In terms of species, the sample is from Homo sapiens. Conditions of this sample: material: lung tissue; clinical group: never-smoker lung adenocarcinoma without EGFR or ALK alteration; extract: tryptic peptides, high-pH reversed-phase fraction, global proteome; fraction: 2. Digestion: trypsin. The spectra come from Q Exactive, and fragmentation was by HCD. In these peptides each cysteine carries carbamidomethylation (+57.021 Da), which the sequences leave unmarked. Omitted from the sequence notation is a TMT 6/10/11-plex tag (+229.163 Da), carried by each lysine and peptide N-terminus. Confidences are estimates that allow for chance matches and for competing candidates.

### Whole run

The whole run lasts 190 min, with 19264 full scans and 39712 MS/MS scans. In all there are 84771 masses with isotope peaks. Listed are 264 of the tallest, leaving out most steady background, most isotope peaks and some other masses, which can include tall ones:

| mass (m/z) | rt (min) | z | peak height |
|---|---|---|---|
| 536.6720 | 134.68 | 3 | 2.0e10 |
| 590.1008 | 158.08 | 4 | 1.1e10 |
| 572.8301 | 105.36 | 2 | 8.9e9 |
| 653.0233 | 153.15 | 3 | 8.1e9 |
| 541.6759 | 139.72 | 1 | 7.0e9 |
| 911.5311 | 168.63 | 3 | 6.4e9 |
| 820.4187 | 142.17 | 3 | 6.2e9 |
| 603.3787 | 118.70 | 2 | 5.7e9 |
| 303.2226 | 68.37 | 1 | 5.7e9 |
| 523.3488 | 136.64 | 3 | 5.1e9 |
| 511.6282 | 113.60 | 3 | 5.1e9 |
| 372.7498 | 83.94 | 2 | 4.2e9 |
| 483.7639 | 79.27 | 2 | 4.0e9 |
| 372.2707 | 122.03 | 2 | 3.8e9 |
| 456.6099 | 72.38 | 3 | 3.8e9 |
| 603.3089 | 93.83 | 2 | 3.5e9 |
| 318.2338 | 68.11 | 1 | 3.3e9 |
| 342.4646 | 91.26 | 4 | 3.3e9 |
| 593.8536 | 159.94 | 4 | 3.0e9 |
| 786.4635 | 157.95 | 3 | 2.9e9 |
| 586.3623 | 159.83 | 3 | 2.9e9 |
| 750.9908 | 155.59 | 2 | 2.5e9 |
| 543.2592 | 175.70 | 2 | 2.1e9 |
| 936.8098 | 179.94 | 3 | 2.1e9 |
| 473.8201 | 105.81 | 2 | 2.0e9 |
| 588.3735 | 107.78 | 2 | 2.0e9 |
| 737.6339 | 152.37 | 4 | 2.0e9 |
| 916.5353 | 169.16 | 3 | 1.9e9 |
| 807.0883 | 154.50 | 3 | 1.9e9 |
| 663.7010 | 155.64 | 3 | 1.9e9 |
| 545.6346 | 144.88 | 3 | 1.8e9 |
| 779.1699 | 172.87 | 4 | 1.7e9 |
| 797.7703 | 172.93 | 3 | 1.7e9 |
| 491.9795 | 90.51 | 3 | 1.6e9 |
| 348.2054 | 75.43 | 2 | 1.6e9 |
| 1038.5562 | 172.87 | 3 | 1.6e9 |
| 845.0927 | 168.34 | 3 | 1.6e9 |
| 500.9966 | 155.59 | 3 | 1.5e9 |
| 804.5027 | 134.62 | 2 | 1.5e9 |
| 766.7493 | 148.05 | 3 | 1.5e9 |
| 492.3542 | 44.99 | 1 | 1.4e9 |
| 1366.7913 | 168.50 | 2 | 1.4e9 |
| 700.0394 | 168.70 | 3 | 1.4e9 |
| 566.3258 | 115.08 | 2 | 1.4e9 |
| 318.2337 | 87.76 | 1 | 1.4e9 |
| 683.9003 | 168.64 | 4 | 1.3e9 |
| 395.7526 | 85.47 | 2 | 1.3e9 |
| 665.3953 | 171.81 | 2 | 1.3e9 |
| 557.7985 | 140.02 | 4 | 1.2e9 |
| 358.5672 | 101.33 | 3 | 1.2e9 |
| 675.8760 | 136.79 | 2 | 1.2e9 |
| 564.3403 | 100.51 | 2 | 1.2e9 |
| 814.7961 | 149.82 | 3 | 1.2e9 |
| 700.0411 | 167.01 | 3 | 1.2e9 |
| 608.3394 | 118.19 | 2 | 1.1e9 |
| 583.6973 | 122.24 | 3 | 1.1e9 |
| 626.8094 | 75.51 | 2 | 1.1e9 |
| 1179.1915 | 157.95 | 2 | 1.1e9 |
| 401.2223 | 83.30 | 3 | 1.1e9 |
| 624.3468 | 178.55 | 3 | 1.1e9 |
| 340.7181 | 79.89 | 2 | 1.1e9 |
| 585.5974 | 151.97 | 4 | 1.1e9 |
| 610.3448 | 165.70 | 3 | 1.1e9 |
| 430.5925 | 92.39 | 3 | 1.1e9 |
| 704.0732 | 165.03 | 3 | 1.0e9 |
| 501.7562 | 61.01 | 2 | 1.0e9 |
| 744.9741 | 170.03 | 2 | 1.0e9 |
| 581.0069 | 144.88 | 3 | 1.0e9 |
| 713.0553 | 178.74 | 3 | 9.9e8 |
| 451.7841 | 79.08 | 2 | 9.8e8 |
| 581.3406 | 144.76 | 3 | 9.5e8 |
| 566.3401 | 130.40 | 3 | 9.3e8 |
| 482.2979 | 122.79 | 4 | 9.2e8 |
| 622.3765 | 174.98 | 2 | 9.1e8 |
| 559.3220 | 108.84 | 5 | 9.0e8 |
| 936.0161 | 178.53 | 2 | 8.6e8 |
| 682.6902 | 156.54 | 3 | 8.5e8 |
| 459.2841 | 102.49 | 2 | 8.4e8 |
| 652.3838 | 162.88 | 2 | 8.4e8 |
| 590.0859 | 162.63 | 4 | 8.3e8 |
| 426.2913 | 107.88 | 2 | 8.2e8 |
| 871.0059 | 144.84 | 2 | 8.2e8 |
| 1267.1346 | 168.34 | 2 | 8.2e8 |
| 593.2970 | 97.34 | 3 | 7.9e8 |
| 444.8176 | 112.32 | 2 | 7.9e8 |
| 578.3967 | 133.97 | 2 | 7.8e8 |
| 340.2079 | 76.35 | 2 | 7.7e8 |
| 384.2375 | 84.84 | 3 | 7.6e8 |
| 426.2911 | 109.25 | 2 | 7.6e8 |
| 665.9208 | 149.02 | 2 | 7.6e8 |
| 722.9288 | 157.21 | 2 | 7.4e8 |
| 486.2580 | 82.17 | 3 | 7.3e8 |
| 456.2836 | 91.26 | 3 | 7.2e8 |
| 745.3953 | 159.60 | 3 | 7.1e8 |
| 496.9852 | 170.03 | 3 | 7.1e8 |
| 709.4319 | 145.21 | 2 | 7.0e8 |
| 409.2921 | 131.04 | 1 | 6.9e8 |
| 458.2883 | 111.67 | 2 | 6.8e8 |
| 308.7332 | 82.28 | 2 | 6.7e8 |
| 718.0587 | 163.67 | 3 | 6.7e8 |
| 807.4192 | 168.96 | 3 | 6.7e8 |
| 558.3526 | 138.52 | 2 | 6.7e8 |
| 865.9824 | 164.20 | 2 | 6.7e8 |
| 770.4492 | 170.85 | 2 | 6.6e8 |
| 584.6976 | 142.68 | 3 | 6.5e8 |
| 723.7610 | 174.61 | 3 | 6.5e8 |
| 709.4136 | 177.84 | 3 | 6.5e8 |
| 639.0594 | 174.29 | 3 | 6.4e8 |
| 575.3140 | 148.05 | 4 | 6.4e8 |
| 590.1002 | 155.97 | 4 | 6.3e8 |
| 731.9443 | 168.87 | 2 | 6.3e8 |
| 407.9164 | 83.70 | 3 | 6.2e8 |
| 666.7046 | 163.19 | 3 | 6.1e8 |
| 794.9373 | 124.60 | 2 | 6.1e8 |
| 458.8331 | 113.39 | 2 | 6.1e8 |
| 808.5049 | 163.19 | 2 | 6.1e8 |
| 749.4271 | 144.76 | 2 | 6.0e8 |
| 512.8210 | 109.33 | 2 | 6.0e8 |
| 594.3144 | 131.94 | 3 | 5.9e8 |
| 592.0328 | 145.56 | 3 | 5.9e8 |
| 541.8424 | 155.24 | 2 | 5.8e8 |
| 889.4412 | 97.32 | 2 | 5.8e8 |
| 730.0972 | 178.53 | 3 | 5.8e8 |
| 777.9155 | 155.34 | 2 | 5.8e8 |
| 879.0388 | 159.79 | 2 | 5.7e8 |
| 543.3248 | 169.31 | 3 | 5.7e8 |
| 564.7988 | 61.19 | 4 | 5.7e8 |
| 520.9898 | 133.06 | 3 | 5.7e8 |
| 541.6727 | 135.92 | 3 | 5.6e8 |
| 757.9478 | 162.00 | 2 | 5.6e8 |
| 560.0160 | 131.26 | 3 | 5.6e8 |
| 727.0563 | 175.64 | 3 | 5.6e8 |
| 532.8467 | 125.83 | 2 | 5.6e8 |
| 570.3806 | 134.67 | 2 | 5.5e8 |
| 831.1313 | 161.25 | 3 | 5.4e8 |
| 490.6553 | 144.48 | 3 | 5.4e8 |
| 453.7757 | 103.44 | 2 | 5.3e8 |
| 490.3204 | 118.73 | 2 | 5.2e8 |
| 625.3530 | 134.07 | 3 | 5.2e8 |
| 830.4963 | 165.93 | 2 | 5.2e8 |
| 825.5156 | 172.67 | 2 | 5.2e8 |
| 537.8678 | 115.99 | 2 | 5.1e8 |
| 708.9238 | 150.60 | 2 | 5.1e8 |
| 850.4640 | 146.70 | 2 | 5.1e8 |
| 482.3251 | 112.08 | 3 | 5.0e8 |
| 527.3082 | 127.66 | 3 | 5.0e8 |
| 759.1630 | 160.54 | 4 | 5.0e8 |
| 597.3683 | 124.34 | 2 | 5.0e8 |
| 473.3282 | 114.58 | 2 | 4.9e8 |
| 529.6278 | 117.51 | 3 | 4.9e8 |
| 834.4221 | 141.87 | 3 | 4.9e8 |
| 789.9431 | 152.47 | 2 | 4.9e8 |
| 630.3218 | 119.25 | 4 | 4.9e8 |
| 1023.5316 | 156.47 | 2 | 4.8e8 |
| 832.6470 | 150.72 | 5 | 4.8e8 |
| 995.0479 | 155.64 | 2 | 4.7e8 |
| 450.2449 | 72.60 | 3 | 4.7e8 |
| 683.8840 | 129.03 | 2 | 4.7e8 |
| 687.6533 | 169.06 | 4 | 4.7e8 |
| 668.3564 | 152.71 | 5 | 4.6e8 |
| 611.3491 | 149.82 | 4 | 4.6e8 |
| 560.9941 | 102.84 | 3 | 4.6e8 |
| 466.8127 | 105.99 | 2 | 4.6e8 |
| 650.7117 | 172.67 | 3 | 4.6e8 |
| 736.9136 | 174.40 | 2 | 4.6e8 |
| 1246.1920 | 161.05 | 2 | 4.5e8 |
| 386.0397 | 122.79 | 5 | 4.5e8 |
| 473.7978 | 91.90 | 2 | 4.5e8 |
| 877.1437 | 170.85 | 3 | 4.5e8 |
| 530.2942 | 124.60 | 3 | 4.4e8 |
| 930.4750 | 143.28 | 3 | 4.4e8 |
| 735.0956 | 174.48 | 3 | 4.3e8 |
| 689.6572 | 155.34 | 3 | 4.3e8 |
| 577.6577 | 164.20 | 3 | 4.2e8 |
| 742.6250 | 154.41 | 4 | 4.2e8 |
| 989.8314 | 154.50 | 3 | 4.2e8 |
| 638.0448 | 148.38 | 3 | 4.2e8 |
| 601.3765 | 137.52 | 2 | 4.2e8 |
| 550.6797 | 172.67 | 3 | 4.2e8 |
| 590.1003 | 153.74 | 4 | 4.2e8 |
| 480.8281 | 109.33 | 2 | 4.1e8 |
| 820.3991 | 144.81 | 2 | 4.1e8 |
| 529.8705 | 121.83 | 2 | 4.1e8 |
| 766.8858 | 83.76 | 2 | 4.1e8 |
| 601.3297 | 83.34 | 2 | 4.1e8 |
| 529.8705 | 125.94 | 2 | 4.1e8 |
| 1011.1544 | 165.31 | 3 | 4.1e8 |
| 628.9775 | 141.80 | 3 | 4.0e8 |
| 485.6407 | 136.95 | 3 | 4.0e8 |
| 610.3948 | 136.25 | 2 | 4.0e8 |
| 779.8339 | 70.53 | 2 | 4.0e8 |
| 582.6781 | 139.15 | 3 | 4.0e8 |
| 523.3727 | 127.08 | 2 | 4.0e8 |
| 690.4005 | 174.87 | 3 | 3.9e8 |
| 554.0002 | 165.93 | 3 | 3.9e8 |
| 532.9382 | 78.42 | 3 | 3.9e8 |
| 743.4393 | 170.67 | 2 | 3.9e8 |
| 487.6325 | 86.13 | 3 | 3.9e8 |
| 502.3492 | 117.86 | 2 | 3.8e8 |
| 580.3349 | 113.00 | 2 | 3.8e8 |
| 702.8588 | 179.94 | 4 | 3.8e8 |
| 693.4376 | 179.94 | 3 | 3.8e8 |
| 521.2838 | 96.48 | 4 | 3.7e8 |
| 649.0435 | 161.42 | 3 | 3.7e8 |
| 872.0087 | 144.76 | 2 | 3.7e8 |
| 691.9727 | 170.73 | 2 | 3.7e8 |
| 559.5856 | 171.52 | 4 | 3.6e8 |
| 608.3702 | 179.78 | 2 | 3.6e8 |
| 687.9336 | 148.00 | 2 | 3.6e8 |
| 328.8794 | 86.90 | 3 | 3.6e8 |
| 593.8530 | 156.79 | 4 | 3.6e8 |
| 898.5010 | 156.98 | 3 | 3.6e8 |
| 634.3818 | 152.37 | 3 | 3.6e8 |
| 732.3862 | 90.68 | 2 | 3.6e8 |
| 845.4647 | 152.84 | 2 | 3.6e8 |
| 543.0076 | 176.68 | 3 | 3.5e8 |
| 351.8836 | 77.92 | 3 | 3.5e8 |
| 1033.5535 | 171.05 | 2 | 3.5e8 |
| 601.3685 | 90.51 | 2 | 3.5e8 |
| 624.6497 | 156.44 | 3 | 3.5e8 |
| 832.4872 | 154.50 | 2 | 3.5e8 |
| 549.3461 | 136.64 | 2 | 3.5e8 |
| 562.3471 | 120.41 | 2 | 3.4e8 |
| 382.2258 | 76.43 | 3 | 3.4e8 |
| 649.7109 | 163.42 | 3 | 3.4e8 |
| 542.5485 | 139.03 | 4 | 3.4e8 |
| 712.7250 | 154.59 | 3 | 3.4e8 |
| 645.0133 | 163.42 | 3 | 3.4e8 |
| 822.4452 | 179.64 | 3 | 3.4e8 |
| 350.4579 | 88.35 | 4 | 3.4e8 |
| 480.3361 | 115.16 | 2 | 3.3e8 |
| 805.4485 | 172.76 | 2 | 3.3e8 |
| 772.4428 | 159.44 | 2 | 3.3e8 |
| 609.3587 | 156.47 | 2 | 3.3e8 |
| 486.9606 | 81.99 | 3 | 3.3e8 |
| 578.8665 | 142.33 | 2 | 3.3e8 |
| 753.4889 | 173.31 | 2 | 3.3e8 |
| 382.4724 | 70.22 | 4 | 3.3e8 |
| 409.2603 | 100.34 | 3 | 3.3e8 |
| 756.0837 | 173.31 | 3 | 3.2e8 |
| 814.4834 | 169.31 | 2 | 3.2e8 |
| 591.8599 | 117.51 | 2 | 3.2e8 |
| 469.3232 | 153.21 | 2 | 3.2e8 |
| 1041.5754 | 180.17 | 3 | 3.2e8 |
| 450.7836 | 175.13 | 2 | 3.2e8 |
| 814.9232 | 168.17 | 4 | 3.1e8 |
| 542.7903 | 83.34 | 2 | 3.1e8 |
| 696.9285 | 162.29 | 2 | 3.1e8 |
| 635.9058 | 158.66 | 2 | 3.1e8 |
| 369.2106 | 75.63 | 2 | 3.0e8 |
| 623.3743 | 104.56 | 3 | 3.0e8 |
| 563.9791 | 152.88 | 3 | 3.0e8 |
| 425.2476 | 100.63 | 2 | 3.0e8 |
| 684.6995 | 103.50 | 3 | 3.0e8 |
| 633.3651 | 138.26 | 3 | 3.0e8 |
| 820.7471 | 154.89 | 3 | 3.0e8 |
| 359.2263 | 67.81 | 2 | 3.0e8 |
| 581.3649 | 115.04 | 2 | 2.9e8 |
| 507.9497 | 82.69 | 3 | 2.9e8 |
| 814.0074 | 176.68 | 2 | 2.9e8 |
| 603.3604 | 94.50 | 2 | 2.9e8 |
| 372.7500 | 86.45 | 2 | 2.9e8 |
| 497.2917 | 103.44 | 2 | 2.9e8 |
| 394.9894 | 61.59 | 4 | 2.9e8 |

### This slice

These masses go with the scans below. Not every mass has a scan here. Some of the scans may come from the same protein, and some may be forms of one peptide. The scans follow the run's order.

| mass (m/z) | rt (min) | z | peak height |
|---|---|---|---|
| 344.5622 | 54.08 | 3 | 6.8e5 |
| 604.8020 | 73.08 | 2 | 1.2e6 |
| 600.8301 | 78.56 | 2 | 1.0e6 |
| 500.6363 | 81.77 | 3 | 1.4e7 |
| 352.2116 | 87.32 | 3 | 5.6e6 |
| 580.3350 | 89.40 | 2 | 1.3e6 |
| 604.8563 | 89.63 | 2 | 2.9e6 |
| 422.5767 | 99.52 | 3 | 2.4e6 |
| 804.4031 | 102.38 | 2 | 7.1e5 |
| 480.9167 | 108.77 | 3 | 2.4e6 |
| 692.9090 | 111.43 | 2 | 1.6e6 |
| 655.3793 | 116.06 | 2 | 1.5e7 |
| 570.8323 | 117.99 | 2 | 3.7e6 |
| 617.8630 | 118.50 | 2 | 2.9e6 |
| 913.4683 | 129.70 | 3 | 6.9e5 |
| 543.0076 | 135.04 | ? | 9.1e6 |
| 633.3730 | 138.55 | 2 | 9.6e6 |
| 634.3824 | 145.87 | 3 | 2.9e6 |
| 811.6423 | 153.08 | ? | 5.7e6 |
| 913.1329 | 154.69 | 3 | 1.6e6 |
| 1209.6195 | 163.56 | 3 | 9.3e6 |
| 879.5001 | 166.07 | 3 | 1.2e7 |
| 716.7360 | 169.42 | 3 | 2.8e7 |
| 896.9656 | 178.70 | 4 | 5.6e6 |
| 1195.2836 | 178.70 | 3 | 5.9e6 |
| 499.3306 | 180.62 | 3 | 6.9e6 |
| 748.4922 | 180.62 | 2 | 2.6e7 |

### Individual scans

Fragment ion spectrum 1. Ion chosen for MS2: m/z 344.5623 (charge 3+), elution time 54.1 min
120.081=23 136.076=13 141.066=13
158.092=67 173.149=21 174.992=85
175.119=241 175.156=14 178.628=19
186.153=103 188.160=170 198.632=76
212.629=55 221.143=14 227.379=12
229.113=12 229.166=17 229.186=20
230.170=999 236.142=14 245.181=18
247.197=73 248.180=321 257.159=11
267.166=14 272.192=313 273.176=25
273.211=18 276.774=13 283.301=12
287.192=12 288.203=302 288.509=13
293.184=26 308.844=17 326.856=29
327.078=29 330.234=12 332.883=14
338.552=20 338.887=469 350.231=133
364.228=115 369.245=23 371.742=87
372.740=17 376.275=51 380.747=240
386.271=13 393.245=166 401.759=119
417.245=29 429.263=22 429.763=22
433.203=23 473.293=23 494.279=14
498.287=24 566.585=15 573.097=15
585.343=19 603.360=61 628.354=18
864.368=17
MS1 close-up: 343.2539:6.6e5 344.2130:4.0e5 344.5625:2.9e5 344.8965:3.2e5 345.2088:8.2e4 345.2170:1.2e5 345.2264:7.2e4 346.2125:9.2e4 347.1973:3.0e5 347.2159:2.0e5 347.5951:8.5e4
Best match: none found

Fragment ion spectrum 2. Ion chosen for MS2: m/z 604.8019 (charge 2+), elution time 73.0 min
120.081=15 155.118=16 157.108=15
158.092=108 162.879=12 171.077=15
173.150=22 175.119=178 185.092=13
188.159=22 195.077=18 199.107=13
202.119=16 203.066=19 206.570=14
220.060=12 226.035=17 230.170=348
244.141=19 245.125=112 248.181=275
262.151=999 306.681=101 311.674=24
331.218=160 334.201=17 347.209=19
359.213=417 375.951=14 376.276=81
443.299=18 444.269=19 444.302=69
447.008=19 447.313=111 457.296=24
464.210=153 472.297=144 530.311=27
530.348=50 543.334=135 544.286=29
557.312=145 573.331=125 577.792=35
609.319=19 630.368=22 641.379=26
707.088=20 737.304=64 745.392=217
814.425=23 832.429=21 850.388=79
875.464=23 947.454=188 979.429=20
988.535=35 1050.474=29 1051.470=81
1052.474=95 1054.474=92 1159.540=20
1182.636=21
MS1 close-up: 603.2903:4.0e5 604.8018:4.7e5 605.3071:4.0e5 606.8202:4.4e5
Best match: EIASDSDSR
P(correct): 99%
Assignments: 157.108: y1-H2O, 158.092: y1-NH3, 175.119: y1, 203.066: SD internal, 230.170: intact tag, 244.141: y2-H2O, 245.125: y2-NH3, 262.151: y2, 331.218: a1, 359.213: b1, 444.302: a2, 464.210: y4, 472.297: b2, 543.334: b3, 630.368: b4, 737.304: y7, 745.392: b5, 832.429: b6, 850.388: y8, 947.454: b7

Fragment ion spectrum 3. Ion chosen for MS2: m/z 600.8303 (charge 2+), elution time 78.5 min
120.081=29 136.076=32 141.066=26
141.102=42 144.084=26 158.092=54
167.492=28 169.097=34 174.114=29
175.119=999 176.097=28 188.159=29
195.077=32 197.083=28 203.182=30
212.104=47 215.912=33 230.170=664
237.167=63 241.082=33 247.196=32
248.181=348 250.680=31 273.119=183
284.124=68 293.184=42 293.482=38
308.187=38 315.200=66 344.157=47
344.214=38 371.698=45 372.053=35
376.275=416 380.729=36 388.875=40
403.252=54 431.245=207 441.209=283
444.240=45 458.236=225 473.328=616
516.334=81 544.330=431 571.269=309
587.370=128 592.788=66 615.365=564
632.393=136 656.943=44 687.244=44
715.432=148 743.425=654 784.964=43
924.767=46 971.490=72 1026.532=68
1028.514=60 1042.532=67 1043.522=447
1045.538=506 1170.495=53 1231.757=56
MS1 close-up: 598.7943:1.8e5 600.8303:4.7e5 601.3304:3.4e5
Best match: GGSLAQPADR
P(correct): 98%
Assignments: 141.102: PA-CO internal, 158.092: y1-NH3, 169.097: PA internal, 175.119: y1, 230.170: intact tag, 273.119: y2-NH3, 284.124: PAD internal, 344.157: y3-NH3, 344.214: b2, 403.252: a3, 431.245: b3, 441.209: y4-NH3, 458.236: y4, 516.334: a4, 544.330: b4, 587.370: a5, 615.365: b5, 715.432: a6, 743.425: b6

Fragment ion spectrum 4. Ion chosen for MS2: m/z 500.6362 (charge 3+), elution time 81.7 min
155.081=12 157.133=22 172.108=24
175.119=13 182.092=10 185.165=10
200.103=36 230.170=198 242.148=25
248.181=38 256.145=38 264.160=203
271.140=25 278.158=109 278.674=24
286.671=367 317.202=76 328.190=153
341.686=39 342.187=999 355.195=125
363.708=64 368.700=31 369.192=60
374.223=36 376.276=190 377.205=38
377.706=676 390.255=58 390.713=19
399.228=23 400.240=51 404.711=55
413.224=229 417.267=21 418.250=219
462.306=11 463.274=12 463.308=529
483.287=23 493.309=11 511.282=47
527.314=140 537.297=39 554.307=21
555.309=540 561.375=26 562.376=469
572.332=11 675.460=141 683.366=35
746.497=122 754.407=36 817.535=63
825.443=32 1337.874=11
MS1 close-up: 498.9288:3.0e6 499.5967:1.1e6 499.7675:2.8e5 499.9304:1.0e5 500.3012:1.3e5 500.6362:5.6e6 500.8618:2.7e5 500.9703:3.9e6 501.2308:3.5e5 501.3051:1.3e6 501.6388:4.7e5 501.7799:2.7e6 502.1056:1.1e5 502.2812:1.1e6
Best match: STHQAAIVSK
P(correct): 99%
Assignments: 172.108: QA-CO internal, 200.103: QA internal, 230.170: intact tag, 271.140: QAA internal, 278.158: b3++, 317.202: b1, 342.187: b4++, 368.700: b5-H2O++, 369.192: b5-NH3++, 376.276: y1, 377.706: b5++, 390.255: a2, 400.240: b2-H2O, 404.711: b6-NH3++, 413.224: b6++, 418.250: b2, 463.308: y2, 527.314: a3, 537.297: b3-H2O, 554.307: b9-NH3++, 555.309: b3, 562.376: y3, 675.460: y4, 683.366: b4, 746.497: y5, 754.407: b5, 817.535: y6, 825.443: b6

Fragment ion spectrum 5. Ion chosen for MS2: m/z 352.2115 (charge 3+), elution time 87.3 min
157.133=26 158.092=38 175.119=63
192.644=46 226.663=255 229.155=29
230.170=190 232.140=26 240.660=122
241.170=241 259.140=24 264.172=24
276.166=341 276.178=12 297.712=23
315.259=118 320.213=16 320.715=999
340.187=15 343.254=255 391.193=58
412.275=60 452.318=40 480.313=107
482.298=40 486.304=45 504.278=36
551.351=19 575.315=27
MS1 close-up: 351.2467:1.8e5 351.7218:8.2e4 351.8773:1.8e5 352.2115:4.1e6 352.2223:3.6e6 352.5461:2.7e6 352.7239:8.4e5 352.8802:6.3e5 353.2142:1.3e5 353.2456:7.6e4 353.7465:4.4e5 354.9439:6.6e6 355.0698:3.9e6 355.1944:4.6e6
Best match: LHALDTR
P(correct): 99%
Assignments: 158.092: y1-NH3, 175.119: y1, 230.170: intact tag, 240.660: b2++, 259.140: y2-NH3, 276.166: y2, 276.178: b3++, 315.259: a1, 343.254: b1, 391.193: y3, 452.318: a2, 480.313: b2, 504.278: y4, 551.351: b3, 575.315: y5

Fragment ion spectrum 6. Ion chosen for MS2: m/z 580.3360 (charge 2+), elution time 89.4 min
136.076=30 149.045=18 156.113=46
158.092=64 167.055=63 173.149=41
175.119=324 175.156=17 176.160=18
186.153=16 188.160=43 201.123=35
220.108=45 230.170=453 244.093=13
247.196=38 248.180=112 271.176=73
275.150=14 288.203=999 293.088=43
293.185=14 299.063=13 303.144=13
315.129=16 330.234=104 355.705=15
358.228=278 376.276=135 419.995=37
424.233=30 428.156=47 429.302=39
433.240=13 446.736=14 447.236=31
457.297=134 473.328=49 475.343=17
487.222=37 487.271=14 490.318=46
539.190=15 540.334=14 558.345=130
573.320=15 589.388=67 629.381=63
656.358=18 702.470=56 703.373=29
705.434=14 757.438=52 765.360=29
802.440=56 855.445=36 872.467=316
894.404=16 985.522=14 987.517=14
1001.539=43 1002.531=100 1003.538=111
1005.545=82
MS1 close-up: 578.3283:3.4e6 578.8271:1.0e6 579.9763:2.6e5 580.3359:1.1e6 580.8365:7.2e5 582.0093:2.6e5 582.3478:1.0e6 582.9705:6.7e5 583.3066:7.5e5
Best match: QVTAQDIR
P(correct): 99%
Assignments: 158.092: y1-NH3, 175.119: y1, 201.123: VT internal, 230.170: intact tag, 244.093: QD internal, 271.176: y2-NH3, 288.203: y2, 315.129: AQD internal, 330.234: a1, 358.228: b1, 429.302: a2, 457.297: b2, 540.334: b3-H2O, 558.345: b3, 629.381: b4, 703.373: y6, 757.438: b5, 802.440: y7, 855.445: b6-NH3, 872.467: b6

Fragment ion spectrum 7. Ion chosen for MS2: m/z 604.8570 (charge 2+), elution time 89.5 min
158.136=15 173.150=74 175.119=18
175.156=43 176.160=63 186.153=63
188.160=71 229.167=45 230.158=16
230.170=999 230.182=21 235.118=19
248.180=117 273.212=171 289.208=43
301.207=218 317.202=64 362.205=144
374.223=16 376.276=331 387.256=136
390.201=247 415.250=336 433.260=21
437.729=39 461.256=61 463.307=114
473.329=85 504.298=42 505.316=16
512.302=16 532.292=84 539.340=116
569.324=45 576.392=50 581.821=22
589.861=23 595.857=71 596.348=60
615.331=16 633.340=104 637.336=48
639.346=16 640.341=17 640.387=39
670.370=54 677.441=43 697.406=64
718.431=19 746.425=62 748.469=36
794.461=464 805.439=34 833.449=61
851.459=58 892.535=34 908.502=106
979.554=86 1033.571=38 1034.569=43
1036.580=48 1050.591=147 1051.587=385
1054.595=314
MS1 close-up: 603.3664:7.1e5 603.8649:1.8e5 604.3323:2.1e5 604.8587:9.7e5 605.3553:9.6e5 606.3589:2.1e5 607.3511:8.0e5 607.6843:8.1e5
Best match: ANPGTYK
P(correct): 99%
Assignments: 230.170: intact tag, 273.212: a1, 301.207: b1, 376.276: y1, 387.256: a2, 415.250: b2, 512.302: b3, 539.340: y2, 569.324: b4, 596.348: p-NH3++, 640.387: y3, 670.370: b5, 697.406: y4, 794.461: y5, 908.502: y6

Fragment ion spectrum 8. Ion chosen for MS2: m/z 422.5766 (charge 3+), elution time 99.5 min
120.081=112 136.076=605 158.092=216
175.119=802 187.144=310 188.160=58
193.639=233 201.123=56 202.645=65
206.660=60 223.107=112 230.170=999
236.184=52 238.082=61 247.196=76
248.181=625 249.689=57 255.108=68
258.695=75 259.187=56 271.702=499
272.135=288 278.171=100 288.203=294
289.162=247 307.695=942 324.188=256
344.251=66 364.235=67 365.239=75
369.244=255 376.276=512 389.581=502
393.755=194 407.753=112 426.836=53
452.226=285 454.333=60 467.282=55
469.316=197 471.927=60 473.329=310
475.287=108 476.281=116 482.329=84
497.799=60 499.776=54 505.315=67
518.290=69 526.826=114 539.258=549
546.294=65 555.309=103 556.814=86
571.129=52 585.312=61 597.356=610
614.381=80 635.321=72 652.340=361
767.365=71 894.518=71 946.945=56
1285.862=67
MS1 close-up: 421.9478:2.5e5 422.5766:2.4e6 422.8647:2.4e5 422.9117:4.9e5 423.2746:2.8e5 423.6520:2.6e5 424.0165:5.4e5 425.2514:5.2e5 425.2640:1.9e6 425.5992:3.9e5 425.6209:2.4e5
Best match: RLDLSYNR
P(correct): 99%
Assignments: 136.076: imm Y, 158.092: y1-NH3, 175.119: y1, 193.639: b1++, 201.123: LS internal, 230.170: intact tag, 272.135: y2-NH3, 289.162: y2, 307.695: b3++, 364.235: b4++, 407.753: b5++, 452.226: y3, 482.329: b2-NH3, 539.258: y4, 597.356: b3-NH3, 614.381: b3, 652.340: y5, 767.365: y6

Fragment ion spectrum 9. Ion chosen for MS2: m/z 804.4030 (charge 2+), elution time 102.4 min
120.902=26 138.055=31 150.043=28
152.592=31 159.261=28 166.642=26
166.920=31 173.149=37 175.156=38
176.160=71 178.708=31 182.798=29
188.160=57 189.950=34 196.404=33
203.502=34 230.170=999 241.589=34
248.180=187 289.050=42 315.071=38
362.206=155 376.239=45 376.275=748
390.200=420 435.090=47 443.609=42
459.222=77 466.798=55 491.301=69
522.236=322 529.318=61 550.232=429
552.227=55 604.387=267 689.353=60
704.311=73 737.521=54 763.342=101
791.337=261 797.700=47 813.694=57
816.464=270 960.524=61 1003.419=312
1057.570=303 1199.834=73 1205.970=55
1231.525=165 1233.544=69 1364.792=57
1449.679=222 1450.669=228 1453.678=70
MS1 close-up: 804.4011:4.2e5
Best match: CCPGSPDIDK via the M+1 peak
P(correct): 99%
Assignments: 230.170: intact tag, 362.206: a1, 376.275: y1, 390.200: b1, 491.301: y2, 522.236: a2, 550.232: b2, 604.387: y3, 704.311: b4, 763.342: a5, 791.337: b5, 816.464: y5, 960.524: y7, 1003.419: b7, 1057.570: y8, 1231.525: b9

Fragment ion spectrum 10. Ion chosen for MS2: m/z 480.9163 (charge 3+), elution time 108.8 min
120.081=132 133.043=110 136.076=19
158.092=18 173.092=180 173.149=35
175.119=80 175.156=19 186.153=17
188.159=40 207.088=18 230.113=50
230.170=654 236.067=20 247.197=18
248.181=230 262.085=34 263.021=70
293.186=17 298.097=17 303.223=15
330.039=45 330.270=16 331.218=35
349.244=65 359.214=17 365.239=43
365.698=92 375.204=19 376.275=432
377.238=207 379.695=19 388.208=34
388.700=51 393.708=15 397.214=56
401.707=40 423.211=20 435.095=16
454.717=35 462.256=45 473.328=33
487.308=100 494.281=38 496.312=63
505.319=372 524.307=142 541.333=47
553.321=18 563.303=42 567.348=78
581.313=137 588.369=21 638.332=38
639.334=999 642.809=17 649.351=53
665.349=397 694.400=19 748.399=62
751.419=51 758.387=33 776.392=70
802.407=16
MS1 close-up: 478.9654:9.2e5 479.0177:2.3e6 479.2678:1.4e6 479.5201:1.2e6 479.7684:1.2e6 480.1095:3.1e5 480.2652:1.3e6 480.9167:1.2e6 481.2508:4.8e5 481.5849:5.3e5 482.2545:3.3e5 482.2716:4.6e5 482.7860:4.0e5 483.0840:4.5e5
Best match: FFDHCEK
P(correct): 99%
Assignments: 120.081: imm F, 133.043: imm C(cam), 230.170: intact tag, 298.097: HC internal, 349.244: a1, 376.275: y1, 377.238: b1, 379.695: b4-H2O++, 388.700: b4++, 401.707: y4++, 487.308: y2-H2O, 496.312: a2, 505.319: y2, 524.307: b2, 639.334: b3, 665.349: y3, 748.399: a4, 758.387: b4-H2O, 776.392: b4, 802.407: y4

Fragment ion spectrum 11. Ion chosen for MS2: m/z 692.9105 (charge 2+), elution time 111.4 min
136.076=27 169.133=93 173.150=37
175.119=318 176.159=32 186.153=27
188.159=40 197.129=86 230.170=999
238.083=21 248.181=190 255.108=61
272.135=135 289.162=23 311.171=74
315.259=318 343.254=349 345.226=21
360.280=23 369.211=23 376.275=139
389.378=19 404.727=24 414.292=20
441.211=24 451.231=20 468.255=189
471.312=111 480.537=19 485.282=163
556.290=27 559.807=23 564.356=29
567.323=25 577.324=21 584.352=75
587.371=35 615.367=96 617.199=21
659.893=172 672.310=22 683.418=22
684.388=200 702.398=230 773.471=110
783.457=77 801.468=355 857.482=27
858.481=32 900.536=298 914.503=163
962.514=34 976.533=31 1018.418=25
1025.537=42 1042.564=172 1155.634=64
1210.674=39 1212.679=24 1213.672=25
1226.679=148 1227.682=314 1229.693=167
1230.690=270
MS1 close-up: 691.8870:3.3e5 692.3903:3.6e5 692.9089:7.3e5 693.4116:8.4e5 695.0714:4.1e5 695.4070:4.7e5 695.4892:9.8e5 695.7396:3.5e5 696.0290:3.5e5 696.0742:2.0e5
Best match: LQGSSVVPVNR
P(correct): 99%
Assignments: 169.133: VP-CO internal, 175.119: y1, 197.129: VP internal, 230.170: intact tag, 272.135: y2-NH3, 289.162: y2, 311.171: PVN internal, 315.259: a1, 343.254: b1, 468.255: y4-NH3, 471.312: b2, 485.282: y4, 567.323: y5-NH3, 584.352: y5, 587.371: a4, 615.367: b4, 683.418: y6, 702.398: b5, 773.471: a6, 783.457: b6-H2O, 801.468: b6, 857.482: y8, 900.536: b7, 914.503: y9, 1025.537: y10-NH3, 1042.564: y10

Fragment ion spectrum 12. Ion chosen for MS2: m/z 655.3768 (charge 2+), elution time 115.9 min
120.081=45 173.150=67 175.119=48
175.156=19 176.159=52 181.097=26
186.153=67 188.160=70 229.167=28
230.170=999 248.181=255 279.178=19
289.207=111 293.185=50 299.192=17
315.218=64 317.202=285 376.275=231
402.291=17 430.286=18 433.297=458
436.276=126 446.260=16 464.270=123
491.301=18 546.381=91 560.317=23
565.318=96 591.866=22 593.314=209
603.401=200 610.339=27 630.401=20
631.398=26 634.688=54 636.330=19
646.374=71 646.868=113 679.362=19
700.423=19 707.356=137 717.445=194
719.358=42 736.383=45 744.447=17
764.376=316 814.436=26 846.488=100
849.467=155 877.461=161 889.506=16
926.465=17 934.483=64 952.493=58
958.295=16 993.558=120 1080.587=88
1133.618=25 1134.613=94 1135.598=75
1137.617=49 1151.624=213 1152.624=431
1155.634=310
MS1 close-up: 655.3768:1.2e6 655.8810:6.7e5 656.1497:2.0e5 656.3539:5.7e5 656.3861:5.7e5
Best match: SFENGIGK
P(correct): 99%
Assignments: 120.081: imm F, 230.170: intact tag, 289.207: a1, 317.202: b1, 376.275: y1, 433.297: y2, 436.276: a2, 446.260: b2-H2O, 464.270: b2, 546.381: y3, 565.318: a3, 593.314: b3, 603.401: y4, 646.374: p-H2O++, 646.868: p-NH3++, 679.362: a4, 700.423: y5-NH3, 707.356: b4, 717.445: y5, 736.383: a5, 764.376: b5, 846.488: y6, 849.467: a6, 877.461: b6, 934.483: b7, 993.558: y7

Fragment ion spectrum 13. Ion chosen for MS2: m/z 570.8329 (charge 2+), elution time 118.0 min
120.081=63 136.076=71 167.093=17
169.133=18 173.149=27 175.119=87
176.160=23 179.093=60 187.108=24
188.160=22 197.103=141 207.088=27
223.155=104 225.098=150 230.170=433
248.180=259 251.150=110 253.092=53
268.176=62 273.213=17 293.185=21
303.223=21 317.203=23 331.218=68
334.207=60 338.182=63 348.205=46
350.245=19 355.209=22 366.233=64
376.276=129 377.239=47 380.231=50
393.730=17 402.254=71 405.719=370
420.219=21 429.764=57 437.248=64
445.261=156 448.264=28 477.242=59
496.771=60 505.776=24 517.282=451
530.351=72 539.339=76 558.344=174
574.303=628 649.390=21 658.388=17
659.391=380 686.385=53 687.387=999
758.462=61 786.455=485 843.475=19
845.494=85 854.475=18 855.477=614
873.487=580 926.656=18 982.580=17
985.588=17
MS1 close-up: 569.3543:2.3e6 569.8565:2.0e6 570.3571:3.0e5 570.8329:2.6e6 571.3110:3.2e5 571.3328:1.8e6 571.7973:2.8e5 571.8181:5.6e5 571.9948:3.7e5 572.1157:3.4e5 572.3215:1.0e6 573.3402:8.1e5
Best match: unassigned

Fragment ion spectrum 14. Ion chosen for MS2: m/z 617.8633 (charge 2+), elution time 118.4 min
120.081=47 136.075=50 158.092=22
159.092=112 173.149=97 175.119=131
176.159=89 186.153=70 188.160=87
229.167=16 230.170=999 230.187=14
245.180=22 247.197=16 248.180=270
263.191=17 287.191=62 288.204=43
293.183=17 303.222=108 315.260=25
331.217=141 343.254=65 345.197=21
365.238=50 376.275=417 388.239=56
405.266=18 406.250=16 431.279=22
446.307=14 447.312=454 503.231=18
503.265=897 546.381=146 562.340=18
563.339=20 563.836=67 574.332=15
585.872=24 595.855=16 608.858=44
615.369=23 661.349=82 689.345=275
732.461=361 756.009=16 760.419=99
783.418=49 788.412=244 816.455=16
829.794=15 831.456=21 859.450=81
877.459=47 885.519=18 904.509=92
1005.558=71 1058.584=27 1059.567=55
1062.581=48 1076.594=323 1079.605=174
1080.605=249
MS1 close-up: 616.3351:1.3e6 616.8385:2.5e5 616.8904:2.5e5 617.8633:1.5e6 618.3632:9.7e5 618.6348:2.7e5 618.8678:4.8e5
Best match: TGDWVAK
P(correct): 99%
Assignments: 159.092: imm W, 230.170: intact tag, 303.222: a1, 331.217: b1, 376.275: y1, 388.239: b2, 447.312: y2, 503.265: b3, 546.381: y3, 608.858: p-H2O++, 661.349: a4, 689.345: b4, 732.461: y4, 760.419: a5, 788.412: b5, 831.456: a6, 859.450: b6, 904.509: y6

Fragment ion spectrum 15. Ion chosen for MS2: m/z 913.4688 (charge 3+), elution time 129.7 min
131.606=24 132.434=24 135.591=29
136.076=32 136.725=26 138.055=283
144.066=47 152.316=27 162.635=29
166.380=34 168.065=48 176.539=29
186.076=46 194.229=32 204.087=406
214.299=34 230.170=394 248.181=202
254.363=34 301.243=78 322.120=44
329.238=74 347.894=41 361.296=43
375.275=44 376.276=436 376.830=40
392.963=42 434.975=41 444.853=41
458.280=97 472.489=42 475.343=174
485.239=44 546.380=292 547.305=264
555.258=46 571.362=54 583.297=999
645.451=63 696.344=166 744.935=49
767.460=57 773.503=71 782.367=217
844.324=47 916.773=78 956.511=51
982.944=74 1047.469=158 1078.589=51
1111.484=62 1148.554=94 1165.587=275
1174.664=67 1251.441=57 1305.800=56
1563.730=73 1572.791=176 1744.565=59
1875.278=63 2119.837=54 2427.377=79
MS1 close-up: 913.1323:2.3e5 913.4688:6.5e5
Best match: VELCRYDPEGDNTGEQVAVK via the M+1 peak
P(correct): 99%
Assignments: 136.076: imm Y, 230.170: intact tag, 301.243: a1, 329.238: b1, 376.276: y1, 458.280: b2, 475.343: y2, 546.380: y3, 571.362: b3, 583.297: b7++, 645.451: y4, 696.344: b9++, 773.503: y5, 782.367: b11++, 982.944: b15++, 1148.554: b7-NH3, 1165.587: b7, 1174.664: y9, 1563.730: b11, 1572.791: y13

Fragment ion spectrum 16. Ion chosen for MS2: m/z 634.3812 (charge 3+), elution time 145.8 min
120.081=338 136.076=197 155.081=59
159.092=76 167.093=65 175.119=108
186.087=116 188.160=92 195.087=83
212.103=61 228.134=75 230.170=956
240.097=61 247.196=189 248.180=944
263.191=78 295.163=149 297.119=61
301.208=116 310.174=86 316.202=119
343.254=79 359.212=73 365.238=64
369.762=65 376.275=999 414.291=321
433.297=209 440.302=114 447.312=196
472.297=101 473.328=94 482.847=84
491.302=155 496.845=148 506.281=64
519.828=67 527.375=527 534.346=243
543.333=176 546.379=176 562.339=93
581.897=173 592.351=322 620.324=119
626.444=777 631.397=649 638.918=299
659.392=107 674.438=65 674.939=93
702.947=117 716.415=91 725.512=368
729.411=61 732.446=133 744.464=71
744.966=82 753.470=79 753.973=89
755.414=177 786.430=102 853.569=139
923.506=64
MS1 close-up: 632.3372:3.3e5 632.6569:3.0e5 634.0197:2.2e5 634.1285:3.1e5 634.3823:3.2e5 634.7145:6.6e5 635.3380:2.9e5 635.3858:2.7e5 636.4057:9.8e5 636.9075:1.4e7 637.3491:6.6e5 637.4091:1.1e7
Best match: ALIVVQQGMTPSAK
P(correct): 99%
Assignments: 230.170: intact tag, 301.208: b1, 316.202: y4++, 376.275: y1, 414.291: b2, 447.312: y2, 527.375: b3, 534.346: y3, 626.444: b4, 631.397: y4, 725.512: b5, 732.446: y5, 853.569: b6

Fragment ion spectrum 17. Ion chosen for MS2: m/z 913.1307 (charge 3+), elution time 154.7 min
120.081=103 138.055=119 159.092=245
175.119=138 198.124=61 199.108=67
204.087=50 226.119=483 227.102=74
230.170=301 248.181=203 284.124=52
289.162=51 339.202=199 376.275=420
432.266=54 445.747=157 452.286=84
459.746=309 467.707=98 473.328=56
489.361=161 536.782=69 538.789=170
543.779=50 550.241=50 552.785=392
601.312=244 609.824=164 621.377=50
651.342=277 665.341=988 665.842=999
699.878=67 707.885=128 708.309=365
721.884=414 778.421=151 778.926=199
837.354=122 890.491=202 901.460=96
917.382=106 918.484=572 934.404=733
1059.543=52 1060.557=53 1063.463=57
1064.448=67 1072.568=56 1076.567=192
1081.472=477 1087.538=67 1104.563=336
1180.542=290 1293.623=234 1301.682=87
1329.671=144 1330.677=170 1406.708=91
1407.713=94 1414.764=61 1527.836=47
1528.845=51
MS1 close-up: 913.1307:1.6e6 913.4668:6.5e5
Best match: RTTSGGEWPQILVFPEGTCTNR via the M+2 peak
P(correct): 99%
Assignments: 120.081: imm F, 159.092: imm W, 175.119: y1, 198.124: PQ-CO internal, 199.108: PE-CO internal, 226.119: PQ internal, 227.102: PE internal, 230.170: intact tag, 284.124: PEG internal, 289.162: y2, 339.202: PQI internal, 452.286: PQIL internal, 459.746: b7++, 467.707: y8++, 543.779: b8-H2O++, 550.241: y4, 552.785: b8++, 601.312: b9++, 665.341: b10++, 665.842: b10++ isotope, 708.309: y6, 721.884: b11++, 778.421: b12++, 778.926: b12++ isotope, 837.354: y7, 890.491: a7, 901.460: b7-NH3, 917.382: y8-NH3, 918.484: b7, 934.404: y8, 1063.463: y9-H2O, 1064.448: y9-NH3, 1076.567: a8, 1081.472: y9, 1087.538: b8-NH3, 1104.563: b8, 1180.542: y10, 1293.623: y11, 1301.682: a10, 1329.671: b10, 1330.677: b10 isotope, 1406.708: y12, 1407.713: y12 isotope

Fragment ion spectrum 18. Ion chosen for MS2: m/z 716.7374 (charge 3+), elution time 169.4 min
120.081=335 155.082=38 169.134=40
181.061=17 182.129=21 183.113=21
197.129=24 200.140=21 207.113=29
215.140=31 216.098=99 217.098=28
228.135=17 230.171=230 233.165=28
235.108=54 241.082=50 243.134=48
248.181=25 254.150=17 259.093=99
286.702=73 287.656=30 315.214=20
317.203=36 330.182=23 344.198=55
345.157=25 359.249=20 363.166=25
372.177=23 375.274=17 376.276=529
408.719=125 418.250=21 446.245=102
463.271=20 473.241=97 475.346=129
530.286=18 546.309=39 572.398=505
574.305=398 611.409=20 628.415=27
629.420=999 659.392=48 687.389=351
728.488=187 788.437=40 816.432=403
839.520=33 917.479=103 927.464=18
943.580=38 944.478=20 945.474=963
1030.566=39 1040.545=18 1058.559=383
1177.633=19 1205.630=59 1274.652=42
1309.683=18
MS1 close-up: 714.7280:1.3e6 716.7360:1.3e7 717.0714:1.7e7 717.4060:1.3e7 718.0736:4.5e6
Best match: SEQLEELFSQVGPVK
P(correct): 99%
Assignments: 120.081: imm F, 155.082: GP internal, 169.134: PV-CO internal, 197.129: PV internal, 200.140: QV-CO internal, 207.113: FS-CO internal, 215.140: LE-CO internal, 216.098: SQ internal, 217.098: FS-H2O internal, 228.135: QV internal, 230.171: intact tag, 235.108: FS internal, 241.082: EE-H2O internal, 243.134: LE internal, 254.150: VGP internal, 259.093: EE internal, 286.702: y3++, 315.214: y4++, 317.203: b1, 345.157: FSQ-H2O internal, 359.249: y1-NH3, 363.166: FSQ internal, 372.177: LEE internal, 376.276: y1, 418.250: a2, 446.245: b2, 475.346: y2, 546.309: a3, 572.398: y3, 574.305: b3, 611.409: y4-H2O, 629.420: y4, 659.392: a4, 687.389: b4, 728.488: y5, 788.437: a5, 816.432: b5, 839.520: y6-NH3, 917.479: a6, 927.464: b6-H2O, 943.580: y7, 945.474: b6, 1030.566: a7, 1040.545: b7-H2O, 1058.559: b7, 1177.633: a8, 1205.630: b8, 1274.652: b9-H2O

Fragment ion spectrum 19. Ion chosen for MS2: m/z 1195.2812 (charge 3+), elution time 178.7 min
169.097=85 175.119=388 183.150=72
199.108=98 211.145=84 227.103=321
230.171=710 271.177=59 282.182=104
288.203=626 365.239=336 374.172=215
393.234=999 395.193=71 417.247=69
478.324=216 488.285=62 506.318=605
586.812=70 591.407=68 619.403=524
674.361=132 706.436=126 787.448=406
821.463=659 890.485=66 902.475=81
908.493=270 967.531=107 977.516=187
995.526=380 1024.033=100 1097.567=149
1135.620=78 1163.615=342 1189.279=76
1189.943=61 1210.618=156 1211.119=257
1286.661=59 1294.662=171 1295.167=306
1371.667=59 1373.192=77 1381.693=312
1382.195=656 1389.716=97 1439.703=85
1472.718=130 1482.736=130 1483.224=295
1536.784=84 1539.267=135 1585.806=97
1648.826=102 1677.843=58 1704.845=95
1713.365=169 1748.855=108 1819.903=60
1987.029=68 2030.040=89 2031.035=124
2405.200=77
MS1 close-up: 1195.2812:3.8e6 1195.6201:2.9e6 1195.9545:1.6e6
Best match: YILSDSSPAPEFPLAYLTSENRDIWAELR via the M+1 peak
P(correct): 99%
Assignments: 169.097: PA internal, 175.119: y1, 183.150: PL-CO internal, 199.108: PE-CO internal, 211.145: PL internal, 227.103: PE internal, 230.171: intact tag, 271.177: y2-NH3, 282.182: PLA internal, 288.203: y2, 365.239: a1, 374.172: PEF internal, 393.234: b1, 395.193: PAPE internal, 417.247: y3, 478.324: a2, 488.285: y4, 506.318: b2, 586.812: y9++, 591.407: a3, 619.403: b3, 674.361: y5, 706.436: b4, 787.448: y6, 821.463: b5, 890.485: b6-H2O, 902.475: y7, 908.493: b6, 967.531: a7, 977.516: b7-H2O, 995.526: b7, 1024.033: y17++, 1097.567: y18++, 1135.620: a9, 1163.615: b9, 1189.279: p-NH3+++, 1210.618: y20++, 1211.119: y20++ isotope, 1294.662: y22++, 1295.167: y22++ isotope, 1371.667: y11-NH3, 1373.192: y24-NH3++, 1381.693: y24++, 1382.195: y24++ isotope, 1389.716: b11, 1472.718: y12-NH3, 1482.736: y26++, 1536.784: b12, 1539.267: y27++, 1585.806: y13-NH3, 1748.855: y14-NH3, 1819.903: y15-NH3, 2030.040: y17-NH3, 2031.035: y17-NH3 isotope

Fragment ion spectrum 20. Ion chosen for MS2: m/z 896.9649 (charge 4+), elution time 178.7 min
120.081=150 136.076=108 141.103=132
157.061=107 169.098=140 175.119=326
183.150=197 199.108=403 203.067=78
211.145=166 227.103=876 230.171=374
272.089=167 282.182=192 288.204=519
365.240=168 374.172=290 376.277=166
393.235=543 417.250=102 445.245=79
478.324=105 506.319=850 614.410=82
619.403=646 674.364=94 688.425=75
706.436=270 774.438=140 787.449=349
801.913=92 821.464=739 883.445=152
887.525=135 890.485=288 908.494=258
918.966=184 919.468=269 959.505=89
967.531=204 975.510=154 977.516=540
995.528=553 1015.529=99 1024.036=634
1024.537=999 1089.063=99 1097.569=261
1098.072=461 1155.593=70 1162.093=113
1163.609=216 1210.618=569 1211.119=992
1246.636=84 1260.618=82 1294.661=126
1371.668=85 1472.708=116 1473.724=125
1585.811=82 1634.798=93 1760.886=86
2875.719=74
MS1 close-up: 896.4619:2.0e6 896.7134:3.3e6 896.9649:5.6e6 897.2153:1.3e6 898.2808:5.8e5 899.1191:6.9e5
Best match: YILSDSSPAPEFPLAYLTSENRDIWAELR via the M+2 peak
P(correct): 99%
Assignments: 120.081: imm F, 136.076: imm Y, 141.103: PA-CO internal, 169.098: PA internal, 175.119: y1, 183.150: PL-CO internal, 199.108: PE-CO internal, 203.067: SD internal, 211.145: PL internal, 227.103: PE internal, 230.171: intact tag, 282.182: PLA internal, 288.204: y2, 365.240: a1, 374.172: PEF internal, 393.235: b1, 417.250: y3, 445.245: PLAY internal, 478.324: a2, 506.319: b2, 619.403: b3, 674.364: y5, 688.425: b4-H2O, 706.436: b4, 787.449: y6, 801.913: y13++, 821.464: b5, 883.445: y14++, 890.485: b6-H2O, 908.494: b6, 918.966: y15++, 919.468: y15++ isotope, 967.531: a7, 975.510: y16++, 977.516: b7-H2O, 995.528: b7, 1015.529: y17-NH3++, 1024.036: y17++, 1024.537: y17++ isotope, 1089.063: y18-NH3++, 1097.569: y18++, 1098.072: y18++ isotope, 1155.593: y9-NH3, 1162.093: y19++, 1163.609: b9, 1210.618: y20++, 1211.119: y20++ isotope, 1294.661: y22++, 1371.668: y11-NH3, 1472.708: y12-NH3, 1473.724: y26-H2O++, 1585.811: y13-NH3

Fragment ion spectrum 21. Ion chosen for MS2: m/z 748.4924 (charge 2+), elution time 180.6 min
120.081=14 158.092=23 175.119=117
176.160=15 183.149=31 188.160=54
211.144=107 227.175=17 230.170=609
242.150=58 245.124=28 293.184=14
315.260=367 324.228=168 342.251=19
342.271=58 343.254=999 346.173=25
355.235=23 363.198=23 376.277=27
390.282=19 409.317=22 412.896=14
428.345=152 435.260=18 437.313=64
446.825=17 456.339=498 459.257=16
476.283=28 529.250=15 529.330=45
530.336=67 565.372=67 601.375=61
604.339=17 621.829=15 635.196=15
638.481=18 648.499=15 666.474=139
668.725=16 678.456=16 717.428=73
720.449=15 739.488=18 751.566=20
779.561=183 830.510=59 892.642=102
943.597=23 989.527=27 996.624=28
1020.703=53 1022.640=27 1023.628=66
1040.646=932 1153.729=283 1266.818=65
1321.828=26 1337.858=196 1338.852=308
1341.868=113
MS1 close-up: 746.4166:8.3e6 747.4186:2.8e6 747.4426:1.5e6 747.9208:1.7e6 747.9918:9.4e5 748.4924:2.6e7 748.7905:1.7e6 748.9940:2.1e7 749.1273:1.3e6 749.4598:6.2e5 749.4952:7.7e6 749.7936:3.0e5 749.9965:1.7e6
Best match: LIPLLLQLTSR
P(correct): 99%
Assignments: 158.092: y1-NH3, 175.119: y1, 183.149: IP-CO internal, 211.144: IP internal, 227.175: LL internal, 230.170: intact tag, 242.150: LQ internal, 245.124: y2-NH3, 315.260: a1, 324.228: IPL internal, 343.254: b1, 346.173: y3-NH3, 355.235: LLQ internal, 363.198: y3, 428.345: a2, 437.313: IPLL internal, 456.339: b2, 459.257: y4-NH3, 476.283: y4, 565.372: PLLLQ internal, 604.339: y5, 638.481: a4, 666.474: b4, 678.456: PLLLQL internal, 717.428: y6, 739.488: p-H2O++, 751.566: a5, 779.561: b5, 830.510: y7, 892.642: b6, 943.597: y8, 1020.703: b7, 1022.640: y9-H2O, 1023.628: y9-NH3, 1040.646: y9, 1153.729: y10

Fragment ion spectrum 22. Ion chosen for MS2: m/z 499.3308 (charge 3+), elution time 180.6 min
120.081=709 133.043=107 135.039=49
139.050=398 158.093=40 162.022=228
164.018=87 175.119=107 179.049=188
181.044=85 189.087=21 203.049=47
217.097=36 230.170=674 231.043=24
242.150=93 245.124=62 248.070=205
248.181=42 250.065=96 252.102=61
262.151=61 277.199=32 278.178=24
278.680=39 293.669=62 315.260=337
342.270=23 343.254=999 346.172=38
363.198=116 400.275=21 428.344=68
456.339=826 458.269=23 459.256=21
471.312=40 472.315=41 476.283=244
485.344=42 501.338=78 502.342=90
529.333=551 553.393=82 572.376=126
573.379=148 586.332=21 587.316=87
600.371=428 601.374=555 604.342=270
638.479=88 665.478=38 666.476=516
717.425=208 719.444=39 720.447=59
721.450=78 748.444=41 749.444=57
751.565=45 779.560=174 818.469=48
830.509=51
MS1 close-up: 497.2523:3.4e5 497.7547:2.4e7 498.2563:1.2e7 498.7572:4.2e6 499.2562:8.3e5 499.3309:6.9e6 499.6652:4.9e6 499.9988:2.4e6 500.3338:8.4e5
The same neutral mass as scan 21, at another charge and at about the same time. Recurring here: scan 21's b4, b5, y1, y3, y4, y5, y6 and y7.
Best match: LIPLLLQLTSR
P(correct): 99%
Assignments: 158.093: y1-NH3, 175.119: y1, 189.087: TS internal, 230.170: intact tag, 242.150: LQ internal, 245.124: y2-NH3, 262.151: y2, 293.669: y5-H2O++, 315.260: a1, 343.254: b1, 346.172: y3-NH3, 363.198: y3, 428.344: a2, 456.339: b2, 458.269: y4-H2O, 459.256: y4-NH3, 476.283: y4, 553.393: b3, 586.332: y5-H2O, 587.316: y5-NH3, 604.342: y5, 638.479: a4, 666.476: b4, 717.425: y6, 751.565: a5, 779.560: b5, 830.509: y7

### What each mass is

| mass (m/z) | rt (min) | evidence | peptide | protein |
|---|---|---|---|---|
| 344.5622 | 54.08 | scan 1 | unassigned | - |
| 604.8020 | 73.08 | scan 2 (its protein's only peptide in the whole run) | EIASDSDSR | SNX29 (rests on one peptide) |
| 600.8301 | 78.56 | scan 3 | GGSLAQPADR | CLEC11A |
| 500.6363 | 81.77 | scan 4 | STHQAAIVSK | CALD1 |
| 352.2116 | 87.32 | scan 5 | LHALDTR | CLEC11A |
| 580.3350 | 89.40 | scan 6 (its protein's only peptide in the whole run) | QVTAQDIR | NEDD9 (rests on one peptide) |
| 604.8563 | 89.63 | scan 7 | ANPGTYK | NOMO3 |
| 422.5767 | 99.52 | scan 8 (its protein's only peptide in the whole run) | RLDLSYNR | AMIGO2 (rests on one peptide) |
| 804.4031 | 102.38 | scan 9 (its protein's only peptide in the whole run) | CCPGSPDIDK via the M+1 peak | ESRP1 (rests on one peptide) |
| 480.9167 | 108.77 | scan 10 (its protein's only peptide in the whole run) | FFDHCEK | MINPP1 (rests on one peptide) |
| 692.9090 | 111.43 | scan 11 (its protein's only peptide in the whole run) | LQGSSVVPVNR | NUDT18 (rests on one peptide) |
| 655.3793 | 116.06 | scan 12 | SFENGIGK | CPT2 |
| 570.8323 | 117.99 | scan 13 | unassigned | - |
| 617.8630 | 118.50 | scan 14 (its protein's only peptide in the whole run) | TGDWVAK | ASRGL1 (rests on one peptide) |
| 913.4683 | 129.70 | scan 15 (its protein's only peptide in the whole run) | VELCRYDPEGDNTGEQVAVK via the M+1 peak | JAK1 (rests on one peptide) |
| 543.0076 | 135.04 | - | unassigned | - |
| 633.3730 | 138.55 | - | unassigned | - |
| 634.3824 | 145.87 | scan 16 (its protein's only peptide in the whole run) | ALIVVQQGMTPSAK | POLR2E (rests on one peptide) |
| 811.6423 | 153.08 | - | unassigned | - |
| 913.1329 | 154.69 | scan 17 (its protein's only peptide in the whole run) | RTTSGGEWPQILVFPEGTCTNR via the M+2 peak | LPCAT2 (rests on one peptide) |
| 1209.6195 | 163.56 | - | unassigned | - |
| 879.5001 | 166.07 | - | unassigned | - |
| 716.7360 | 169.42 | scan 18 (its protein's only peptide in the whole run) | SEQLEELFSQVGPVK | RBM28 (rests on one peptide) |
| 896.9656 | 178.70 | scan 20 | YILSDSSPAPEFPLAYLTSENRDIWAELR via the M+2 peak | CPT2 |
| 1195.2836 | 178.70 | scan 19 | YILSDSSPAPEFPLAYLTSENRDIWAELR via the M+1 peak | CPT2 |
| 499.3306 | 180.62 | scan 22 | LIPLLLQLTSR | NOMO3 (or a close relative) |
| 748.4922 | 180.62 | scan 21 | LIPLLLQLTSR | NOMO3 (or a close relative) |

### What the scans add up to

- Scans 3 and 5: 2 peptides of C-type lectin domain family 11 member A (CLEC11A, Q9Y240). These scans cover residues 129-135 and 208-217 of its 323 residues.
- Scans 7, 21 and 22: 2 peptides of BOS complex subunit NOMO3 (NOMO3, P69849). These scans cover residues 457-463 and 1180-1190 of its 1222 residues. 1 of the peptides could also come from a close relative.
- Scans 12, 19 and 20: 2 peptides of Carnitine O-palmitoyltransferase 2, mitochondrial (CPT2, P23786). These scans cover residues 86-93 and 275-303 of its 658 residues.